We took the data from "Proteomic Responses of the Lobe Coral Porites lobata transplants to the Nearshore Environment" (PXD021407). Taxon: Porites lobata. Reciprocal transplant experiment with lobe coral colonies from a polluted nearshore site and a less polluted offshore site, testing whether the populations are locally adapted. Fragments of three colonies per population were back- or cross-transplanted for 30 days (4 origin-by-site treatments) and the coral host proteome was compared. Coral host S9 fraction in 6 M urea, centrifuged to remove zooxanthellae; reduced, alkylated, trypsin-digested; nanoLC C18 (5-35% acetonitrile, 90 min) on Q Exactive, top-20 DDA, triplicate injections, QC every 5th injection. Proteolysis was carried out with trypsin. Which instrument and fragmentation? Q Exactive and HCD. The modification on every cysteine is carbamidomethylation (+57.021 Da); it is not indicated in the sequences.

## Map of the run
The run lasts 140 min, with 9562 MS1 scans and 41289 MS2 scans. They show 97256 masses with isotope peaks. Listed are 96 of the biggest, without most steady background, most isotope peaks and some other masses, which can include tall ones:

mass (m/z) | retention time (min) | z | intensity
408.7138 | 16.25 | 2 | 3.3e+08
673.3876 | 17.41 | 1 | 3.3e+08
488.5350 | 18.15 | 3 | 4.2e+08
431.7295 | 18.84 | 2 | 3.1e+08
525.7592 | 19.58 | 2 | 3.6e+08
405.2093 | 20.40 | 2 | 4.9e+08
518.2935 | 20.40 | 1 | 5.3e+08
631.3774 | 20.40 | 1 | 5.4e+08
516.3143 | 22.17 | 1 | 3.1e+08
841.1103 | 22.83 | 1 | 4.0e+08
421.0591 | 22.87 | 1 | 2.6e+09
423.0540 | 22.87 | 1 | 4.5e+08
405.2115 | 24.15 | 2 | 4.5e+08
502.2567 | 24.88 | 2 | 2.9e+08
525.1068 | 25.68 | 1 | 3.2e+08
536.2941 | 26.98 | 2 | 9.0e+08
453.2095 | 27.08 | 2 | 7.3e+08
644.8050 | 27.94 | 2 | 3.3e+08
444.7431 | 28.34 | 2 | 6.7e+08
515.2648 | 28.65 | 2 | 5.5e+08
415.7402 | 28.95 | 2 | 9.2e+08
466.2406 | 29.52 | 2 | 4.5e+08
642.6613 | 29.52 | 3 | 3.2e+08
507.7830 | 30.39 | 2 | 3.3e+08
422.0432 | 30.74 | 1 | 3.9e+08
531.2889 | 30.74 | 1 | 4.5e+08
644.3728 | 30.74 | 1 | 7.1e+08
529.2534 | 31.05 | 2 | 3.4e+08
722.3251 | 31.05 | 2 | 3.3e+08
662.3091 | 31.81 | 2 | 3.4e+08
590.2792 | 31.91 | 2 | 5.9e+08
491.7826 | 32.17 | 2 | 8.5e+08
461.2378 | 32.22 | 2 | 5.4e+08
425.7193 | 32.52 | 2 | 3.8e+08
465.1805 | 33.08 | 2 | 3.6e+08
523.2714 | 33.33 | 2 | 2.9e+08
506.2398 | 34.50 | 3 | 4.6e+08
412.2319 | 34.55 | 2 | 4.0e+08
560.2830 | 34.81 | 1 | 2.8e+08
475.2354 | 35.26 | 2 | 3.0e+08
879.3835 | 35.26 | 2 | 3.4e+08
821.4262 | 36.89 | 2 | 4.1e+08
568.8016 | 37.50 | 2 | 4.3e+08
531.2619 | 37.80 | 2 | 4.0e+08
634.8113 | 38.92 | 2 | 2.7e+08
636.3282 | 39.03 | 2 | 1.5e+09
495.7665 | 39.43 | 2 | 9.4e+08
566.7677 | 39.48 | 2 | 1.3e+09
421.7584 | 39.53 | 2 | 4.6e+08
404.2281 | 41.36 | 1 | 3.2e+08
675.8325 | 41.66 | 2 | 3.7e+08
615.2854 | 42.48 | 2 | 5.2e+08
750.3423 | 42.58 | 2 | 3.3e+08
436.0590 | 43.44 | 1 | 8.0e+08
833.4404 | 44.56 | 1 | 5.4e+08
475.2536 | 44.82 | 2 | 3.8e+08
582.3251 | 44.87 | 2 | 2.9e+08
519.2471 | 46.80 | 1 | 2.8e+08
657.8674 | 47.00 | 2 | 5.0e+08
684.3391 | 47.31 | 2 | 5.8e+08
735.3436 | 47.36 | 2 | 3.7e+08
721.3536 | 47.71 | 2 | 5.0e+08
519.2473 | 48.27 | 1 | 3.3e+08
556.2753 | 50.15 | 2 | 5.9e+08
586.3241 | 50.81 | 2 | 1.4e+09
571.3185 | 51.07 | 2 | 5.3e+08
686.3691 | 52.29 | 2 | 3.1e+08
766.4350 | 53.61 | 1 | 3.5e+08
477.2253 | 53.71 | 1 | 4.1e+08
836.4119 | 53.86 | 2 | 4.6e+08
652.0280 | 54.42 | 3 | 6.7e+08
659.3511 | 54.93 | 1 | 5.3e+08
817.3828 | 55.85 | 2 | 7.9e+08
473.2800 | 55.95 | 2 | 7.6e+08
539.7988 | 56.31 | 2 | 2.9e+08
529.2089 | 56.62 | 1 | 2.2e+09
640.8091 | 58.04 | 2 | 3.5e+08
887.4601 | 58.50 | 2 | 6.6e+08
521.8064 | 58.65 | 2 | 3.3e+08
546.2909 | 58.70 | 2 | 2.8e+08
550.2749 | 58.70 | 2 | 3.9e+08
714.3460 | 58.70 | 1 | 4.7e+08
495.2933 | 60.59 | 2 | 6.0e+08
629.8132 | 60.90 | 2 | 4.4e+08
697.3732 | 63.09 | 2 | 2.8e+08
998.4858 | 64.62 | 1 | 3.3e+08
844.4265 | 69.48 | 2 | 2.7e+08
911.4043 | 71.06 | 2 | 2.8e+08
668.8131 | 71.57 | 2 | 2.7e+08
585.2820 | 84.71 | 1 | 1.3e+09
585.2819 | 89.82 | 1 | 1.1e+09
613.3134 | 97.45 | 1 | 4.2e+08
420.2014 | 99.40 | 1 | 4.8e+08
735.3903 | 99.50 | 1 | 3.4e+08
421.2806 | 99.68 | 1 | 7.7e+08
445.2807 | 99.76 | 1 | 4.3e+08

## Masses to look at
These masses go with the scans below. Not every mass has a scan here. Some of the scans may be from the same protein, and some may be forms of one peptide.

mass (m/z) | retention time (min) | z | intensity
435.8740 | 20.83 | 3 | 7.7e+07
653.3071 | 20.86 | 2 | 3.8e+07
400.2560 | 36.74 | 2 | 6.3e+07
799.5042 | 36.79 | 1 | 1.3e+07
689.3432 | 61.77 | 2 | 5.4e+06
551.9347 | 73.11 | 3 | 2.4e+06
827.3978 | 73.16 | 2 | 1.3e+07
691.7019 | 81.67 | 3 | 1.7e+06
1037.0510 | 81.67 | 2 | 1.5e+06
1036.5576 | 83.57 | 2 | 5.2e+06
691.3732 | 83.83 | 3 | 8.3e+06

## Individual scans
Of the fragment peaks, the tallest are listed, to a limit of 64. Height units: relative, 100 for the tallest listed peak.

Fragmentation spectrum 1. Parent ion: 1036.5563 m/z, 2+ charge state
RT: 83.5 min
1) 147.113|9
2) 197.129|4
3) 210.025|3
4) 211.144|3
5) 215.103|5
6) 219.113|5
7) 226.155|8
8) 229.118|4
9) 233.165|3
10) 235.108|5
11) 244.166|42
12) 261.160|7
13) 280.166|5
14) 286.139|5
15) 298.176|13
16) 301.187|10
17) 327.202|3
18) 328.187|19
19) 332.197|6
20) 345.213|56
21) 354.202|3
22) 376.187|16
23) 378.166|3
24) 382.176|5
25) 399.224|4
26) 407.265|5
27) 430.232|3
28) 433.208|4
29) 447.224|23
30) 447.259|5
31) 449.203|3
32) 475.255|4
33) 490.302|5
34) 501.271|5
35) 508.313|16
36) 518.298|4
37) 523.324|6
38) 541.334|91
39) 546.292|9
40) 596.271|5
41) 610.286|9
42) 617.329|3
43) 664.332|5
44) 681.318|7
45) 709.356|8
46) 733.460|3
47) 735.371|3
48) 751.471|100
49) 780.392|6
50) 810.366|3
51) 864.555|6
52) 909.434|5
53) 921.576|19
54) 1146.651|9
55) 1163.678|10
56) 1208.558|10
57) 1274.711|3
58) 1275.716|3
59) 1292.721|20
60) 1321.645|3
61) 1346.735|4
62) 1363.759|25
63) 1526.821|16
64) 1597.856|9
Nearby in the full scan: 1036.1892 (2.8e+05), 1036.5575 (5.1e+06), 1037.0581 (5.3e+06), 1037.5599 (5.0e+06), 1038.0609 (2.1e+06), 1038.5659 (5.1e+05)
Assignment: VDLFAYAEQNGIPLPVTPK (0.99)
From: argininosuccinate synthase (PLOB_00000660, A0ABN8N4B7)
Marked peaks:
147.11  y1
244.17  y2
345.21  y3
541.33  y5
751.47  y7
864.56  y8
921.58  y9
1163.68  y11
1292.72  y12
1363.76  y13
1526.82  y14
1597.86  y15
215.10  b2
328.19  b3
475.26  b4
546.29  b5
709.36  b6
780.39  b7
909.43  b8
1208.56  b11
1321.65  b12
226.16  y2-18
327.20  y3-18
523.32  y5-18
733.46  y7-18
1146.65  y11-17
1274.71  y12-18
1346.74  y13-17
447.26  a4
518.30  a5
197.13  internal PV
211.14  internal IP
219.11  internal FA
229.12  internal DL
233.17  internal LF-28
235.11  internal AY
261.16  internal LF
280.17  internal PVT-18
298.18  internal PVT
332.20  internal LFA
376.19  internal DLF
382.18  internal FAY
407.27  internal PLPV
447.22  internal DLFA
508.31  internal PLPVT
1275.72  y12-18 iso1

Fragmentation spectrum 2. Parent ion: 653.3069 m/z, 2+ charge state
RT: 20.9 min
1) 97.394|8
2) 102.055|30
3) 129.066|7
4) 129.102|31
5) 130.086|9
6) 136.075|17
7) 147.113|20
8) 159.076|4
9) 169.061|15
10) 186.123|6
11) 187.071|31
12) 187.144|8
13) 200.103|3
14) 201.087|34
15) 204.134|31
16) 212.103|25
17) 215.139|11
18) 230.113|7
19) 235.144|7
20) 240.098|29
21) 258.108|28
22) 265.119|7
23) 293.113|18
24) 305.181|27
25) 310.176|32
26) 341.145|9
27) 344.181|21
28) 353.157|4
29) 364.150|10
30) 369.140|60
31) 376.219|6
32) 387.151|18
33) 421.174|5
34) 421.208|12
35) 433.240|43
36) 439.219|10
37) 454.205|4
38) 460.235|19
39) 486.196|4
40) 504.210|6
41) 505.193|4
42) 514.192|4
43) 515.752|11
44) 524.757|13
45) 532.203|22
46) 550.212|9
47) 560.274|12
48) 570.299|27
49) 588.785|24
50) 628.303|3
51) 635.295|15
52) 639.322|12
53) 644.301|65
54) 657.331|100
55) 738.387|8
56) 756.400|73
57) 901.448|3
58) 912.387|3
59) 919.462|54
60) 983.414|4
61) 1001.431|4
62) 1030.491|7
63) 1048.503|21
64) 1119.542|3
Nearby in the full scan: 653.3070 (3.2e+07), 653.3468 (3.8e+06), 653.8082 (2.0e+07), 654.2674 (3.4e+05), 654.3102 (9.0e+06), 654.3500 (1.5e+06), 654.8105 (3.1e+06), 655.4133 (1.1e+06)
Assignment: EGAEYVSHGATGK (0.99)
From: argininosuccinate synthase (PLOB_00000660, A0ABN8N4B7)
Marked peaks:
147.11  y1
204.13  y2
305.18  y3
376.22  y4
433.24  y5
570.30  y6
657.33  y7
756.40  y8
919.46  y9
460.24  y9^2
1048.50  y10
524.76  y10^2
1119.54  y11
560.27  y11^2
588.79  y12^2
187.07  b2
258.11  b3
387.15  b4
550.21  b5
1001.43  b10
129.10  y1-18
130.09  y1-17
186.12  y2-18
639.32  y7-18
738.39  y8-18
901.45  y9-18
1030.49  y10-18
515.75  y10-18^2
169.06  b2-18
240.10  b3-18
369.14  b4-18
532.20  b5-18
912.39  b9-18
983.41  b10-18
102.06  a1
159.08  a2
230.11  a3
644.30  parent-18^2
129.07  internal GA
201.09  internal AE
265.12  internal EY-28
293.11  internal EY
353.16  internal SHGA
364.15  internal AEY
421.17  internal GAEY
136.08  imm(Y)

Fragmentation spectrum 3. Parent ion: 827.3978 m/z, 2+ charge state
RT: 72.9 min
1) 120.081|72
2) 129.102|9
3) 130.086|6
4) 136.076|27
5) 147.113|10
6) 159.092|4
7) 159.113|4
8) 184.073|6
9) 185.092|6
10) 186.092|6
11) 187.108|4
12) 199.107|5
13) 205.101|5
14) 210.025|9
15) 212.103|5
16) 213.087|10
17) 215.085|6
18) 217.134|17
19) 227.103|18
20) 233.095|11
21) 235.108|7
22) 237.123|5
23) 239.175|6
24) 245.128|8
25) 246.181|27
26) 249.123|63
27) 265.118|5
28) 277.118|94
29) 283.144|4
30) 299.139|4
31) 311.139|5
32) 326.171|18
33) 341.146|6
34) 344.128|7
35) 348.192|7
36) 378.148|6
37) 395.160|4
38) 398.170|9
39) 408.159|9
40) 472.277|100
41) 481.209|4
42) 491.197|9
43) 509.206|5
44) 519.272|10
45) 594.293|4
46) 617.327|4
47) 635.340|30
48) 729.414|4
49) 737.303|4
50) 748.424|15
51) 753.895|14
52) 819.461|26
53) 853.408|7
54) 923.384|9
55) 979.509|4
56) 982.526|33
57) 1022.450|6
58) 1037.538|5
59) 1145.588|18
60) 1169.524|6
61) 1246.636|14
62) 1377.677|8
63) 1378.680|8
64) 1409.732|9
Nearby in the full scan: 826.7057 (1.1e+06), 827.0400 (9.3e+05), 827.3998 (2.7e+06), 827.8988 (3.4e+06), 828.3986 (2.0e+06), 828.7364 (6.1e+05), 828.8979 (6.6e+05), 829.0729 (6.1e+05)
Assignment: FEMTYYALYPEVK (0.99)
From: argininosuccinate synthase (PLOB_00000660, A0ABN8N4B7)
Marked peaks:
147.11  y1
246.18  y2
472.28  y4
635.34  y5
748.42  y6
819.46  y7
982.53  y8
1145.59  y9
1246.64  y10
1377.68  y11
277.12  b2
408.16  b3
509.21  b4
129.10  y1-18
130.09  y1-17
617.33  y5-18
491.20  b4-18
249.12  a2
481.21  a4
199.11  internal PE-28
205.10  internal MT-28
215.09  internal MT-18
227.10  internal PE
233.10  internal MT
235.11  internal YA
237.12  internal TY-28
265.12  internal TY
326.17  internal PEV
348.19  internal YAL
398.17  internal YYA
120.08  imm(F)
136.08  imm(Y)
1378.68  y11 iso1

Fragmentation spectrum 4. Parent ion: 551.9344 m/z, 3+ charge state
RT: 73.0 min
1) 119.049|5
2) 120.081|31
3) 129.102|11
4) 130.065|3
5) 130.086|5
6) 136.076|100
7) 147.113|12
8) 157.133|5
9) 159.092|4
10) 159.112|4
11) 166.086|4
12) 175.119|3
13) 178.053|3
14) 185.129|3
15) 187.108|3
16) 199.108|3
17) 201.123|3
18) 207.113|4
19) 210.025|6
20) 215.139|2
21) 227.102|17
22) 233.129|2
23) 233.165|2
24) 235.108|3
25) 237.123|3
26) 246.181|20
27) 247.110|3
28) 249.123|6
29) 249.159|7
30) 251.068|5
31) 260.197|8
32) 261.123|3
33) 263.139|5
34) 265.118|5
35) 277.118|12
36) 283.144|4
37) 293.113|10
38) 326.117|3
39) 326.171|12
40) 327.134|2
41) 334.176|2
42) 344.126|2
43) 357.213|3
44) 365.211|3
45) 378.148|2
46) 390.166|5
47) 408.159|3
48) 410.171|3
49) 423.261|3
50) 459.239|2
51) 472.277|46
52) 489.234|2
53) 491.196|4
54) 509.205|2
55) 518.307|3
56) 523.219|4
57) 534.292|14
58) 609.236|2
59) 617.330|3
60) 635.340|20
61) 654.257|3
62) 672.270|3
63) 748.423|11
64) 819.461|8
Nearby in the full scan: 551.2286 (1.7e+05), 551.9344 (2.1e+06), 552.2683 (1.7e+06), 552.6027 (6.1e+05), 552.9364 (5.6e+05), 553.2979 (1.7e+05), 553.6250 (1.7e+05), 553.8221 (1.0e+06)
Same neutral mass as scan 3, in a different charge state and at about the same time. Shared peaks include that scan's b3, b4, y1, y2, y4, y5, y6 and y7.
Assignment: FEMTYYALYPEVK (0.99)
From: argininosuccinate synthase (PLOB_00000660, A0ABN8N4B7)
Marked peaks:
147.11  y1
246.18  y2
472.28  y4
635.34  y5
748.42  y6
819.46  y7
277.12  b2
408.16  b3
509.21  b4
672.27  b5
129.10  y1-18
130.09  y1-17
357.21  y3-18
617.33  y5-18
491.20  b4-18
654.26  b5-18
249.12  a2
157.13  internal AL-28
185.13  internal AL
199.11  internal PE-28
207.11  internal YA-28
227.10  internal PE
233.13  internal YP-28
235.11  internal YA
237.12  internal TY-28
247.11  internal TY-18
261.12  internal YP
265.12  internal TY
326.17  internal PEV
327.13  internal YY
390.17  internal YPE
489.23  internal YPEV
120.08  imm(F)
136.08  imm(Y)

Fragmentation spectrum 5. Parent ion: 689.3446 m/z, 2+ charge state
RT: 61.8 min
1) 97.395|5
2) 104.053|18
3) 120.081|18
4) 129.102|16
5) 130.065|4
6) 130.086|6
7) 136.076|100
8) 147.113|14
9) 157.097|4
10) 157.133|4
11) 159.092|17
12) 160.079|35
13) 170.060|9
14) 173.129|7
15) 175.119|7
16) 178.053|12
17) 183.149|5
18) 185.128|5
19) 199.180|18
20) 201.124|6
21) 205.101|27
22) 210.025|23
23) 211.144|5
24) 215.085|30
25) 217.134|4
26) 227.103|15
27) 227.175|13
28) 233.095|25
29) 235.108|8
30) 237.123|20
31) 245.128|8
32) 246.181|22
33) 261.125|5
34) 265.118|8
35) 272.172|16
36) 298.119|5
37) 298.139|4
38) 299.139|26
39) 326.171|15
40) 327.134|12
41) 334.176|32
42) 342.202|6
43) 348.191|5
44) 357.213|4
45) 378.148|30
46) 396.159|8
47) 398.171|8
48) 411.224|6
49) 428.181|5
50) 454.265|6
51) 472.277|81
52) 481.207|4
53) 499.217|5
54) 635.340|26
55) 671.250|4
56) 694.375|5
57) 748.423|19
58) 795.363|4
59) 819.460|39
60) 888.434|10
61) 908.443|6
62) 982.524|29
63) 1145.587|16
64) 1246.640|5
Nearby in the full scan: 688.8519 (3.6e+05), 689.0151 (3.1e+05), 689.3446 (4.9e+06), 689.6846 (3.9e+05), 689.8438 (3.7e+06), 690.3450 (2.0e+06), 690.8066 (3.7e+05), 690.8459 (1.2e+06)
Compared with scan 3, this peptide measures about 276.11 Da lighter. Recurring here: scan 3's y2, y4, y5, y6, y7, y8, y9 and y10. Moved by the same mass: that scan's b4 to 233.10 (b2 here).
Assignment: MTYYALYPEVK (0.99)
From: argininosuccinate synthase (PLOB_00000660, A0ABN8N4B7)
Marked peaks:
147.11  y1
246.18  y2
472.28  y4
635.34  y5
748.42  y6
819.46  y7
982.52  y8
1145.59  y9
1246.64  y10
233.10  b2
396.16  b3
129.10  y1-18
130.09  y1-17
357.21  y3-18
454.27  y4-18
215.09  b2-18
378.15  b3-18
205.10  a2
157.13  internal AL-28
185.13  internal AL
227.10  internal PE
235.11  internal YA
237.12  internal TY-28
261.13  internal YP
265.12  internal TY
299.14  internal YY-28
326.17  internal PEV
327.13  internal YY
348.19  internal YAL
398.17  internal YYA
428.18  internal TYY
499.22  internal TYYA
104.05  imm(M)
136.08  imm(Y)

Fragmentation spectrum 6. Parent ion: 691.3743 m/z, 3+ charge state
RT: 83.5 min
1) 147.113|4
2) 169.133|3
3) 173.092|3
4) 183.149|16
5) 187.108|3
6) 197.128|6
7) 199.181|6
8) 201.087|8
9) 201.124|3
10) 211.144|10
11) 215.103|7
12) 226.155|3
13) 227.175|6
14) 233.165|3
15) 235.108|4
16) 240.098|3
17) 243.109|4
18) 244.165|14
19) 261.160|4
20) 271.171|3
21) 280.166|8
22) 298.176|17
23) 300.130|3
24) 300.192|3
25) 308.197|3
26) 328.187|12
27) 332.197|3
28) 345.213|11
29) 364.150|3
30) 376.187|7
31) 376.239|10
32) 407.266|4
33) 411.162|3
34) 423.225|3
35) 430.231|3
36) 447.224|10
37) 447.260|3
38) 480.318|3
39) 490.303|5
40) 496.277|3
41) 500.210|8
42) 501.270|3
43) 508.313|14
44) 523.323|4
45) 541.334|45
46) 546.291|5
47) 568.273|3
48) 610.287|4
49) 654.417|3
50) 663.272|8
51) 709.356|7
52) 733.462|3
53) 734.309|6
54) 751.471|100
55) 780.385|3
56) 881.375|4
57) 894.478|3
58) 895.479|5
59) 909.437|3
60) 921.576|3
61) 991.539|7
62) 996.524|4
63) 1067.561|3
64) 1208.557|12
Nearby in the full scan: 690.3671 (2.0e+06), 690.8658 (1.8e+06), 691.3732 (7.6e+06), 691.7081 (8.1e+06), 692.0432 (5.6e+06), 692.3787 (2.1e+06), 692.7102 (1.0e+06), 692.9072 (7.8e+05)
The same neutral mass as scan 1, at another charge and at about the same time. Shared peaks include scan 1's b8, b11, y1, y2, y3, y5, y7 and y9.
Assignment: VDLFAYAEQNGIPLPVTPK (0.99)
From: argininosuccinate synthase (PLOB_00000660, A0ABN8N4B7)
Marked peaks:
147.11  y1
244.17  y2
345.21  y3
541.33  y5
271.17  y5^2
654.42  y6
751.47  y7
376.24  y7^2
921.58  y9
215.10  b2
328.19  b3
546.29  b5
709.36  b6
780.39  b7
909.44  b8
1208.56  b11
226.16  y2-18
523.32  y5-18
733.46  y7-18
187.11  a2
300.19  a3
169.13  internal PV-28
173.09  internal AE-28
183.15  internal IP-28
197.13  internal PV
201.09  internal AE
201.12  internal VT
211.14  internal IP
233.17  internal LF-28
235.11  internal AY
243.11  internal QN
261.16  internal LF
280.17  internal PVT-18
298.18  internal PVT
300.13  internal QNG
308.20  internal PLP
332.20  internal LFA
364.15  internal YAE
376.19  internal DLF
407.27  internal PLPV
447.22  internal DLFA
508.31  internal PLPVT

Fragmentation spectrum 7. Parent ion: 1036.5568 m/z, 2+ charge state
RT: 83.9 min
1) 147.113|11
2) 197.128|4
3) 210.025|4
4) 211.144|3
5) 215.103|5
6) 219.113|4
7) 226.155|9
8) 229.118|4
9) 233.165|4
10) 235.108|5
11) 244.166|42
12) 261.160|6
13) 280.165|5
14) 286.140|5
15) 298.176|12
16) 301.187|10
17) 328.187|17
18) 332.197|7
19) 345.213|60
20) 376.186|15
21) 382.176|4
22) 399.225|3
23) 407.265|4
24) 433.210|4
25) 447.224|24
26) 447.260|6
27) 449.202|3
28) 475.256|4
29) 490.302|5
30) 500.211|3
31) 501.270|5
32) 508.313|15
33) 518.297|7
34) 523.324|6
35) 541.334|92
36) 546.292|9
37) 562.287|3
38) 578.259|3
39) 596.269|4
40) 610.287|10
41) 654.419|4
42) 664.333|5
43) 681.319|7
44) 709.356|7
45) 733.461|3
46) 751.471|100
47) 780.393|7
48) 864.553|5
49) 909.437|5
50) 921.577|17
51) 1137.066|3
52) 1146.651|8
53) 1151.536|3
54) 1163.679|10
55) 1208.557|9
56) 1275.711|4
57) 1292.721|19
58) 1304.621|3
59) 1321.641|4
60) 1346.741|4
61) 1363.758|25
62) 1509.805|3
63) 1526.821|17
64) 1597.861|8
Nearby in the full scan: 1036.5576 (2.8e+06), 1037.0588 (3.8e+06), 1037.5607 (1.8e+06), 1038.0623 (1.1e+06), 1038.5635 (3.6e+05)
The same precursor as scan 1 and at about the same time. Shared peaks include that scan's y7, y8, y9, y11, y12, y13, y14 and y15.
Assignment: VDLFAYAEQNGIPLPVTPK (0.99)
From: argininosuccinate synthase (PLOB_00000660, A0ABN8N4B7)
Marked peaks:
147.11  y1
244.17  y2
345.21  y3
541.33  y5
654.42  y6
751.47  y7
864.55  y8
921.58  y9
1163.68  y11
1292.72  y12
1363.76  y13
1526.82  y14
1597.86  y15
215.10  b2
328.19  b3
475.26  b4
546.29  b5
709.36  b6
780.39  b7
909.44  b8
1151.54  b10
1208.56  b11
1321.64  b12
226.16  y2-18
523.32  y5-18
733.46  y7-18
1146.65  y11-17
1346.74  y13-17
1509.81  y14-17
1304.62  b12-17
447.26  a4
518.30  a5
197.13  internal PV
211.14  internal IP
219.11  internal FA
229.12  internal DL
233.17  internal LF-28
235.11  internal AY
261.16  internal LF
280.17  internal PVT-18
298.18  internal PVT
332.20  internal LFA
376.19  internal DLF
382.18  internal FAY
407.27  internal PLPV
447.22  internal DLFA
508.31  internal PLPVT

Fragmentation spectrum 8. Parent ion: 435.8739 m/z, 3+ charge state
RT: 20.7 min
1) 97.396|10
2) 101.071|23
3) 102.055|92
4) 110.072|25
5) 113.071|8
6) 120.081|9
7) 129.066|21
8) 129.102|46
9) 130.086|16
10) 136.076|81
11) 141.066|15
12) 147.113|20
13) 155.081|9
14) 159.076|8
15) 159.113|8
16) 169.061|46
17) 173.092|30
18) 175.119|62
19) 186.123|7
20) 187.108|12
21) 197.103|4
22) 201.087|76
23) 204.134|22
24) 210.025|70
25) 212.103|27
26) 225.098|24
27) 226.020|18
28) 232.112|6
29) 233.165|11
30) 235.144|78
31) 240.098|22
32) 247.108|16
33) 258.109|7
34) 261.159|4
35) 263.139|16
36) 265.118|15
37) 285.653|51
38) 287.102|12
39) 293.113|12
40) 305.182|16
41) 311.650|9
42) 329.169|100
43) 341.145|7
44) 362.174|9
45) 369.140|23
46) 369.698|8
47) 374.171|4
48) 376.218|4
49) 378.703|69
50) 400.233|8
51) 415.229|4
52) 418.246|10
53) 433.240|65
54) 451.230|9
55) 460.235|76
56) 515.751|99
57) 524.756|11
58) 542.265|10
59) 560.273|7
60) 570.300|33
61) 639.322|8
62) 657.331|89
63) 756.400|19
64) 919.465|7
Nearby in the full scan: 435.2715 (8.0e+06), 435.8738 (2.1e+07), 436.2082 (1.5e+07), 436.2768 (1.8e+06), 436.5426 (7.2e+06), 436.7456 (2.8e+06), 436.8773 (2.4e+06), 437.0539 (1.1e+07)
Same neutral mass as scan 2, at another charge and at about the same time. Shared peaks include that scan's y5, y6, y7, y8, y9, y9^2, y10^2 and y11^2.
Assignment: EGAEYVSHGATGK (0.99)
From: argininosuccinate synthase (PLOB_00000660, A0ABN8N4B7)
Marked peaks:
147.11  y1
204.13  y2
305.18  y3
376.22  y4
433.24  y5
570.30  y6
285.65  y6^2
657.33  y7
329.17  y7^2
756.40  y8
378.70  y8^2
919.47  y9
460.24  y9^2
524.76  y10^2
560.27  y11^2
258.11  b3
129.10  y1-18
130.09  y1-17
186.12  y2-18
187.11  y2-17
415.23  y5-18
639.32  y7-18
369.70  y8-18^2
451.23  y9-18^2
515.75  y10-18^2
169.06  b2-18
240.10  b3-18
369.14  b4-18
102.06  a1
159.08  a2
101.07  internal GA-28
129.07  internal GA
155.08  internal AT-18
173.09  internal AT
197.10  internal SH-28
201.09  internal AE
225.10  internal SH
235.14  internal YV-28
263.14  internal YV
265.12  internal EY-28
293.11  internal EY
110.07  imm(H)
136.08  imm(Y)

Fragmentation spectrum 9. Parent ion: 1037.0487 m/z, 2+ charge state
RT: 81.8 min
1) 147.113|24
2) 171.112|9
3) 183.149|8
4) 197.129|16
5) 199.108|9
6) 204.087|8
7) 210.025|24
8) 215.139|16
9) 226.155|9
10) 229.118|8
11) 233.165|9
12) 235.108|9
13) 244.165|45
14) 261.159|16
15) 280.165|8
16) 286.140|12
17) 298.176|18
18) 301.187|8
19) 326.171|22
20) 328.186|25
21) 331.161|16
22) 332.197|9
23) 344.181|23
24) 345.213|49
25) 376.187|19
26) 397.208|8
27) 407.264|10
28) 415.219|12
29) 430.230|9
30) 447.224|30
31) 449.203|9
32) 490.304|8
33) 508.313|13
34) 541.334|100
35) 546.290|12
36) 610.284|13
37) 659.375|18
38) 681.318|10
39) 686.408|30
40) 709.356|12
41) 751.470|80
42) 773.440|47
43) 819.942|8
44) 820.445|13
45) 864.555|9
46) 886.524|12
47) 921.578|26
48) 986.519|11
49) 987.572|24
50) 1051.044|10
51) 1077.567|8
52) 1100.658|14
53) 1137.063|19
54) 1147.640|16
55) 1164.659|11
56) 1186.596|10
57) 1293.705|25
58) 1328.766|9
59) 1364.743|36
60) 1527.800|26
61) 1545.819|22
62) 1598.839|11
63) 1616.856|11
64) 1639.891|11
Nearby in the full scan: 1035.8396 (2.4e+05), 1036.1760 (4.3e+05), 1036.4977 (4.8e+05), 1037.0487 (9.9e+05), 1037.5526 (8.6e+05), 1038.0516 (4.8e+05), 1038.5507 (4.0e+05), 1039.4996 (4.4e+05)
Relative to scan 6, the neutral mass is about 0.98 Da heavier. Shared peaks include that scan's b5, b6, y1, y2, y3, y5, y7 and y9.
Assignment: VDLFAYAEQN(deam)GIPLPVTPK (0.95)
From: argininosuccinate synthase (PLOB_00000660, A0ABN8N4B7)
Marked peaks:
147.11  y1
244.17  y2
345.21  y3
541.33  y5
751.47  y7
864.56  y8
921.58  y9
1164.66  y11
1293.71  y12
1364.74  y13
1527.80  y14
1598.84  y15
328.19  b3
546.29  b5
709.36  b6
226.16  y2-18
1147.64  y11-17
171.11  internal GI
197.13  internal PV
199.11  internal TP
229.12  internal DL
233.17  internal LF-28
235.11  internal AY
261.16  internal LF
280.17  internal PVT-18
286.14  internal N(deam)GI
298.18  internal PVT
332.20  internal LFA
376.19  internal DLF
407.26  internal PLPV
447.22  internal DLFA
508.31  internal PLPVT

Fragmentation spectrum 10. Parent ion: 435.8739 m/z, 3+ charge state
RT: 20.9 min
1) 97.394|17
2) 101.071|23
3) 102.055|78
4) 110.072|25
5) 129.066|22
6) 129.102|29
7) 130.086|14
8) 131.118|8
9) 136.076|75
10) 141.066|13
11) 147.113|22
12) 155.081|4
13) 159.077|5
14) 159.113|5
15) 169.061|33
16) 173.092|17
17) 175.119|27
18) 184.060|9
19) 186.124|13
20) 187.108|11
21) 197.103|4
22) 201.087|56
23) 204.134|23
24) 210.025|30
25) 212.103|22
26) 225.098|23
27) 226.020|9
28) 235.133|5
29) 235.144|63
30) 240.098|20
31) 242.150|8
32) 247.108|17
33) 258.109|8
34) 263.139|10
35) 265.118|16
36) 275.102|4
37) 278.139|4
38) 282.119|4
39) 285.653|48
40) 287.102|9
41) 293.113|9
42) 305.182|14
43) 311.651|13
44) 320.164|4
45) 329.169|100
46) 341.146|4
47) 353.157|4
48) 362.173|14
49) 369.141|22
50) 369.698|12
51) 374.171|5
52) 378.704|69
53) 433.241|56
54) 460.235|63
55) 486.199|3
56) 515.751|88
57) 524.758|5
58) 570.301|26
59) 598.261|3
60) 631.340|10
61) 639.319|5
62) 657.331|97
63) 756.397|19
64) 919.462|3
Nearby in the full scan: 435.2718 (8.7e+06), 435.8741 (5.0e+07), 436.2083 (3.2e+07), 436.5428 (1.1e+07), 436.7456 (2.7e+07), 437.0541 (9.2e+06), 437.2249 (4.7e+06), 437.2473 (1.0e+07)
Same precursor as scan 8 and at about the same time. Recurring here: that scan's y6^2, y7, y7^2, y8, y8^2, y9, y9^2 and y10^2.
Assignment: EGAEYVSHGATGK (0.99)
From: argininosuccinate synthase (PLOB_00000660, A0ABN8N4B7)
Marked peaks:
147.11  y1
204.13  y2
305.18  y3
433.24  y5
570.30  y6
285.65  y6^2
657.33  y7
329.17  y7^2
756.40  y8
378.70  y8^2
919.46  y9
460.24  y9^2
524.76  y10^2
258.11  b3
129.10  y1-18
130.09  y1-17
186.12  y2-18
187.11  y2-17
639.32  y7-18
320.16  y7-18^2
369.70  y8-18^2
515.75  y10-18^2
169.06  b2-18
240.10  b3-18
369.14  b4-18
102.06  a1
159.08  a2
101.07  internal GA-28
129.07  internal GA
155.08  internal AT-18
173.09  internal AT
197.10  internal SH-28
201.09  internal AE
225.10  internal SH
235.14  internal YV-28
263.14  internal YV
265.12  internal EY-28
275.10  internal EY-18
282.12  internal SHG
293.11  internal EY
353.16  internal SHGA
110.07  imm(H)
136.08  imm(Y)

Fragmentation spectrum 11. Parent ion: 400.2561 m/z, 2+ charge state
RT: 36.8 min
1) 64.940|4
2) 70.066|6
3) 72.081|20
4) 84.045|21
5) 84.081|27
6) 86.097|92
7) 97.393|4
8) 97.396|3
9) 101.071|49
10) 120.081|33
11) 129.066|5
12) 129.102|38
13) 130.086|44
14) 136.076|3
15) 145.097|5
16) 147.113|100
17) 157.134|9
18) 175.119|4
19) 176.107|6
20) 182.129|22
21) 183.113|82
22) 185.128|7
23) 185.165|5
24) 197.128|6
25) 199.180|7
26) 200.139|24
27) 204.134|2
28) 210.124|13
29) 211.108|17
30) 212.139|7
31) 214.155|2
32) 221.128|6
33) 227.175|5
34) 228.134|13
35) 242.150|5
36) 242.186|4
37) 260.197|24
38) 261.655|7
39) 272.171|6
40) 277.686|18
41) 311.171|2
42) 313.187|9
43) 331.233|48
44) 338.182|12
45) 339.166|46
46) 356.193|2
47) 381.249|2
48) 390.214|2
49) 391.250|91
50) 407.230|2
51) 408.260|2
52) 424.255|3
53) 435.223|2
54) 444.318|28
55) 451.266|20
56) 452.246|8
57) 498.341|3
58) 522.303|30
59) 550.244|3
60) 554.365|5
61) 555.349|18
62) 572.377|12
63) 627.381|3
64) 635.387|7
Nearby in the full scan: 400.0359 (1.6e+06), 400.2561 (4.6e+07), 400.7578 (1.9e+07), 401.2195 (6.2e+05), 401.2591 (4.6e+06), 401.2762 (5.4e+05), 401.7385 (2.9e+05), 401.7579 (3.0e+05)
Assignment: QVQIAIK (0.99)
From: argininosuccinate synthase (PLOB_00000660, A0ABN8N4B7)
Marked peaks:
147.11  y1
260.20  y2
331.23  y3
444.32  y4
572.38  y5
228.13  b2
356.19  b3
129.10  y1-18
130.09  y1-17
242.19  y2-18
555.35  y5-17
210.12  b2-18
211.11  b2-17
338.18  b3-18
339.17  b3-17
451.27  b4-18
452.25  b4-17
522.30  b5-18
635.39  b6-18
101.07  a1
200.14  a2
391.25  parent-18^2
157.13  internal IA-28
185.13  internal IA
214.16  internal QI-28
242.15  internal QI
313.19  internal QIA
72.08  imm(V)
84.05  imm(Q-17)
84.08  imm(K-17)
86.10  imm(L/I)

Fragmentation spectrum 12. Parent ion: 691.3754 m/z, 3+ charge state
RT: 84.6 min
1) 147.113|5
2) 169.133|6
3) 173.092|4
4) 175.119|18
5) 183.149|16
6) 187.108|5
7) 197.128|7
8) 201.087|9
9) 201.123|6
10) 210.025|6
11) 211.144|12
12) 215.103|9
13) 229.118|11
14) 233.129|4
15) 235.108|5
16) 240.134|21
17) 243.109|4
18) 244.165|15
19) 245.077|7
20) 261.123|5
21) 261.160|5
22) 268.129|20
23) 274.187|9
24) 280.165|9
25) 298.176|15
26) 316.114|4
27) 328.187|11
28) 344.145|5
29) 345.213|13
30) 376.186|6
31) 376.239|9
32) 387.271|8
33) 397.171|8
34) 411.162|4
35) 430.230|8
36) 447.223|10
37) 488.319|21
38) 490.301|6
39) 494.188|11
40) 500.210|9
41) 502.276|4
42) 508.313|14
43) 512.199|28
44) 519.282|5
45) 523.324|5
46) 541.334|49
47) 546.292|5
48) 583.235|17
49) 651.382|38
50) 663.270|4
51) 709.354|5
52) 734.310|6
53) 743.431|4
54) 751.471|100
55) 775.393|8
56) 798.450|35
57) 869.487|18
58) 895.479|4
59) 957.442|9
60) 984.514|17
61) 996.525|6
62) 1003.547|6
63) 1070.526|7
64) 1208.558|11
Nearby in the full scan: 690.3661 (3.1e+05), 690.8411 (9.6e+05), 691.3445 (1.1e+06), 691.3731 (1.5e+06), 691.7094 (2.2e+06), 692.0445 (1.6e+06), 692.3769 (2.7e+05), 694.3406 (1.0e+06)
Same precursor as scan 6. The peaks in common include that scan's b6, b11, y1, y2, y3, y5, y7 and y7^2.
Assignment: VDLFAYAEQNGIPLPVTPK (0.99)
From: argininosuccinate synthase (PLOB_00000660, A0ABN8N4B7)
Marked peaks:
147.11  y1
244.17  y2
345.21  y3
541.33  y5
751.47  y7
376.24  y7^2
215.10  b2
328.19  b3
546.29  b5
709.35  b6
1208.56  b11
523.32  y5-18
187.11  a2
280.17  internal PVT-18
298.18  internal PVT
376.19  internal DLF
447.22  internal DLFA
508.31  internal PLPVT

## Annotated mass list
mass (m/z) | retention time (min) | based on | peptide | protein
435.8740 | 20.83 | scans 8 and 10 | EGAEYVSHGATGK | argininosuccinate synthase (A0ABN8N4B7)
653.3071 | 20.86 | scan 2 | EGAEYVSHGATGK | argininosuccinate synthase (A0ABN8N4B7)
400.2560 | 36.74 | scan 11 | QVQIAIK | argininosuccinate synthase (A0ABN8N4B7)
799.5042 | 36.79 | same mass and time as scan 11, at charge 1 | QVQIAIK | argininosuccinate synthase (A0ABN8N4B7)
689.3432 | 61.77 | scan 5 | MTYYALYPEVK | argininosuccinate synthase (A0ABN8N4B7)
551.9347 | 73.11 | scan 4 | FEMTYYALYPEVK | argininosuccinate synthase (A0ABN8N4B7)
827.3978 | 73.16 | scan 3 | FEMTYYALYPEVK | argininosuccinate synthase (A0ABN8N4B7)
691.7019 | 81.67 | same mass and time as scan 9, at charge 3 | VDLFAYAEQN(deam)GIPLPVTPK | argininosuccinate synthase (A0ABN8N4B7)
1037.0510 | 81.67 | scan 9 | VDLFAYAEQN(deam)GIPLPVTPK | argininosuccinate synthase (A0ABN8N4B7)
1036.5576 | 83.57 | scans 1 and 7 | VDLFAYAEQNGIPLPVTPK | argininosuccinate synthase (A0ABN8N4B7)
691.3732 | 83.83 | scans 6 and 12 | VDLFAYAEQNGIPLPVTPK | argininosuccinate synthase (A0ABN8N4B7)

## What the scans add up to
- Scans 1, 2, 3, 4, 5, 6, 7, 8, 9, 10, 11 and 12: 5 peptides of argininosuccinate synthase (PLOB_00000660, A0ABN8N4B7). These scans cover residues 103-122, 129-141 and 159-177 of its 415 residues.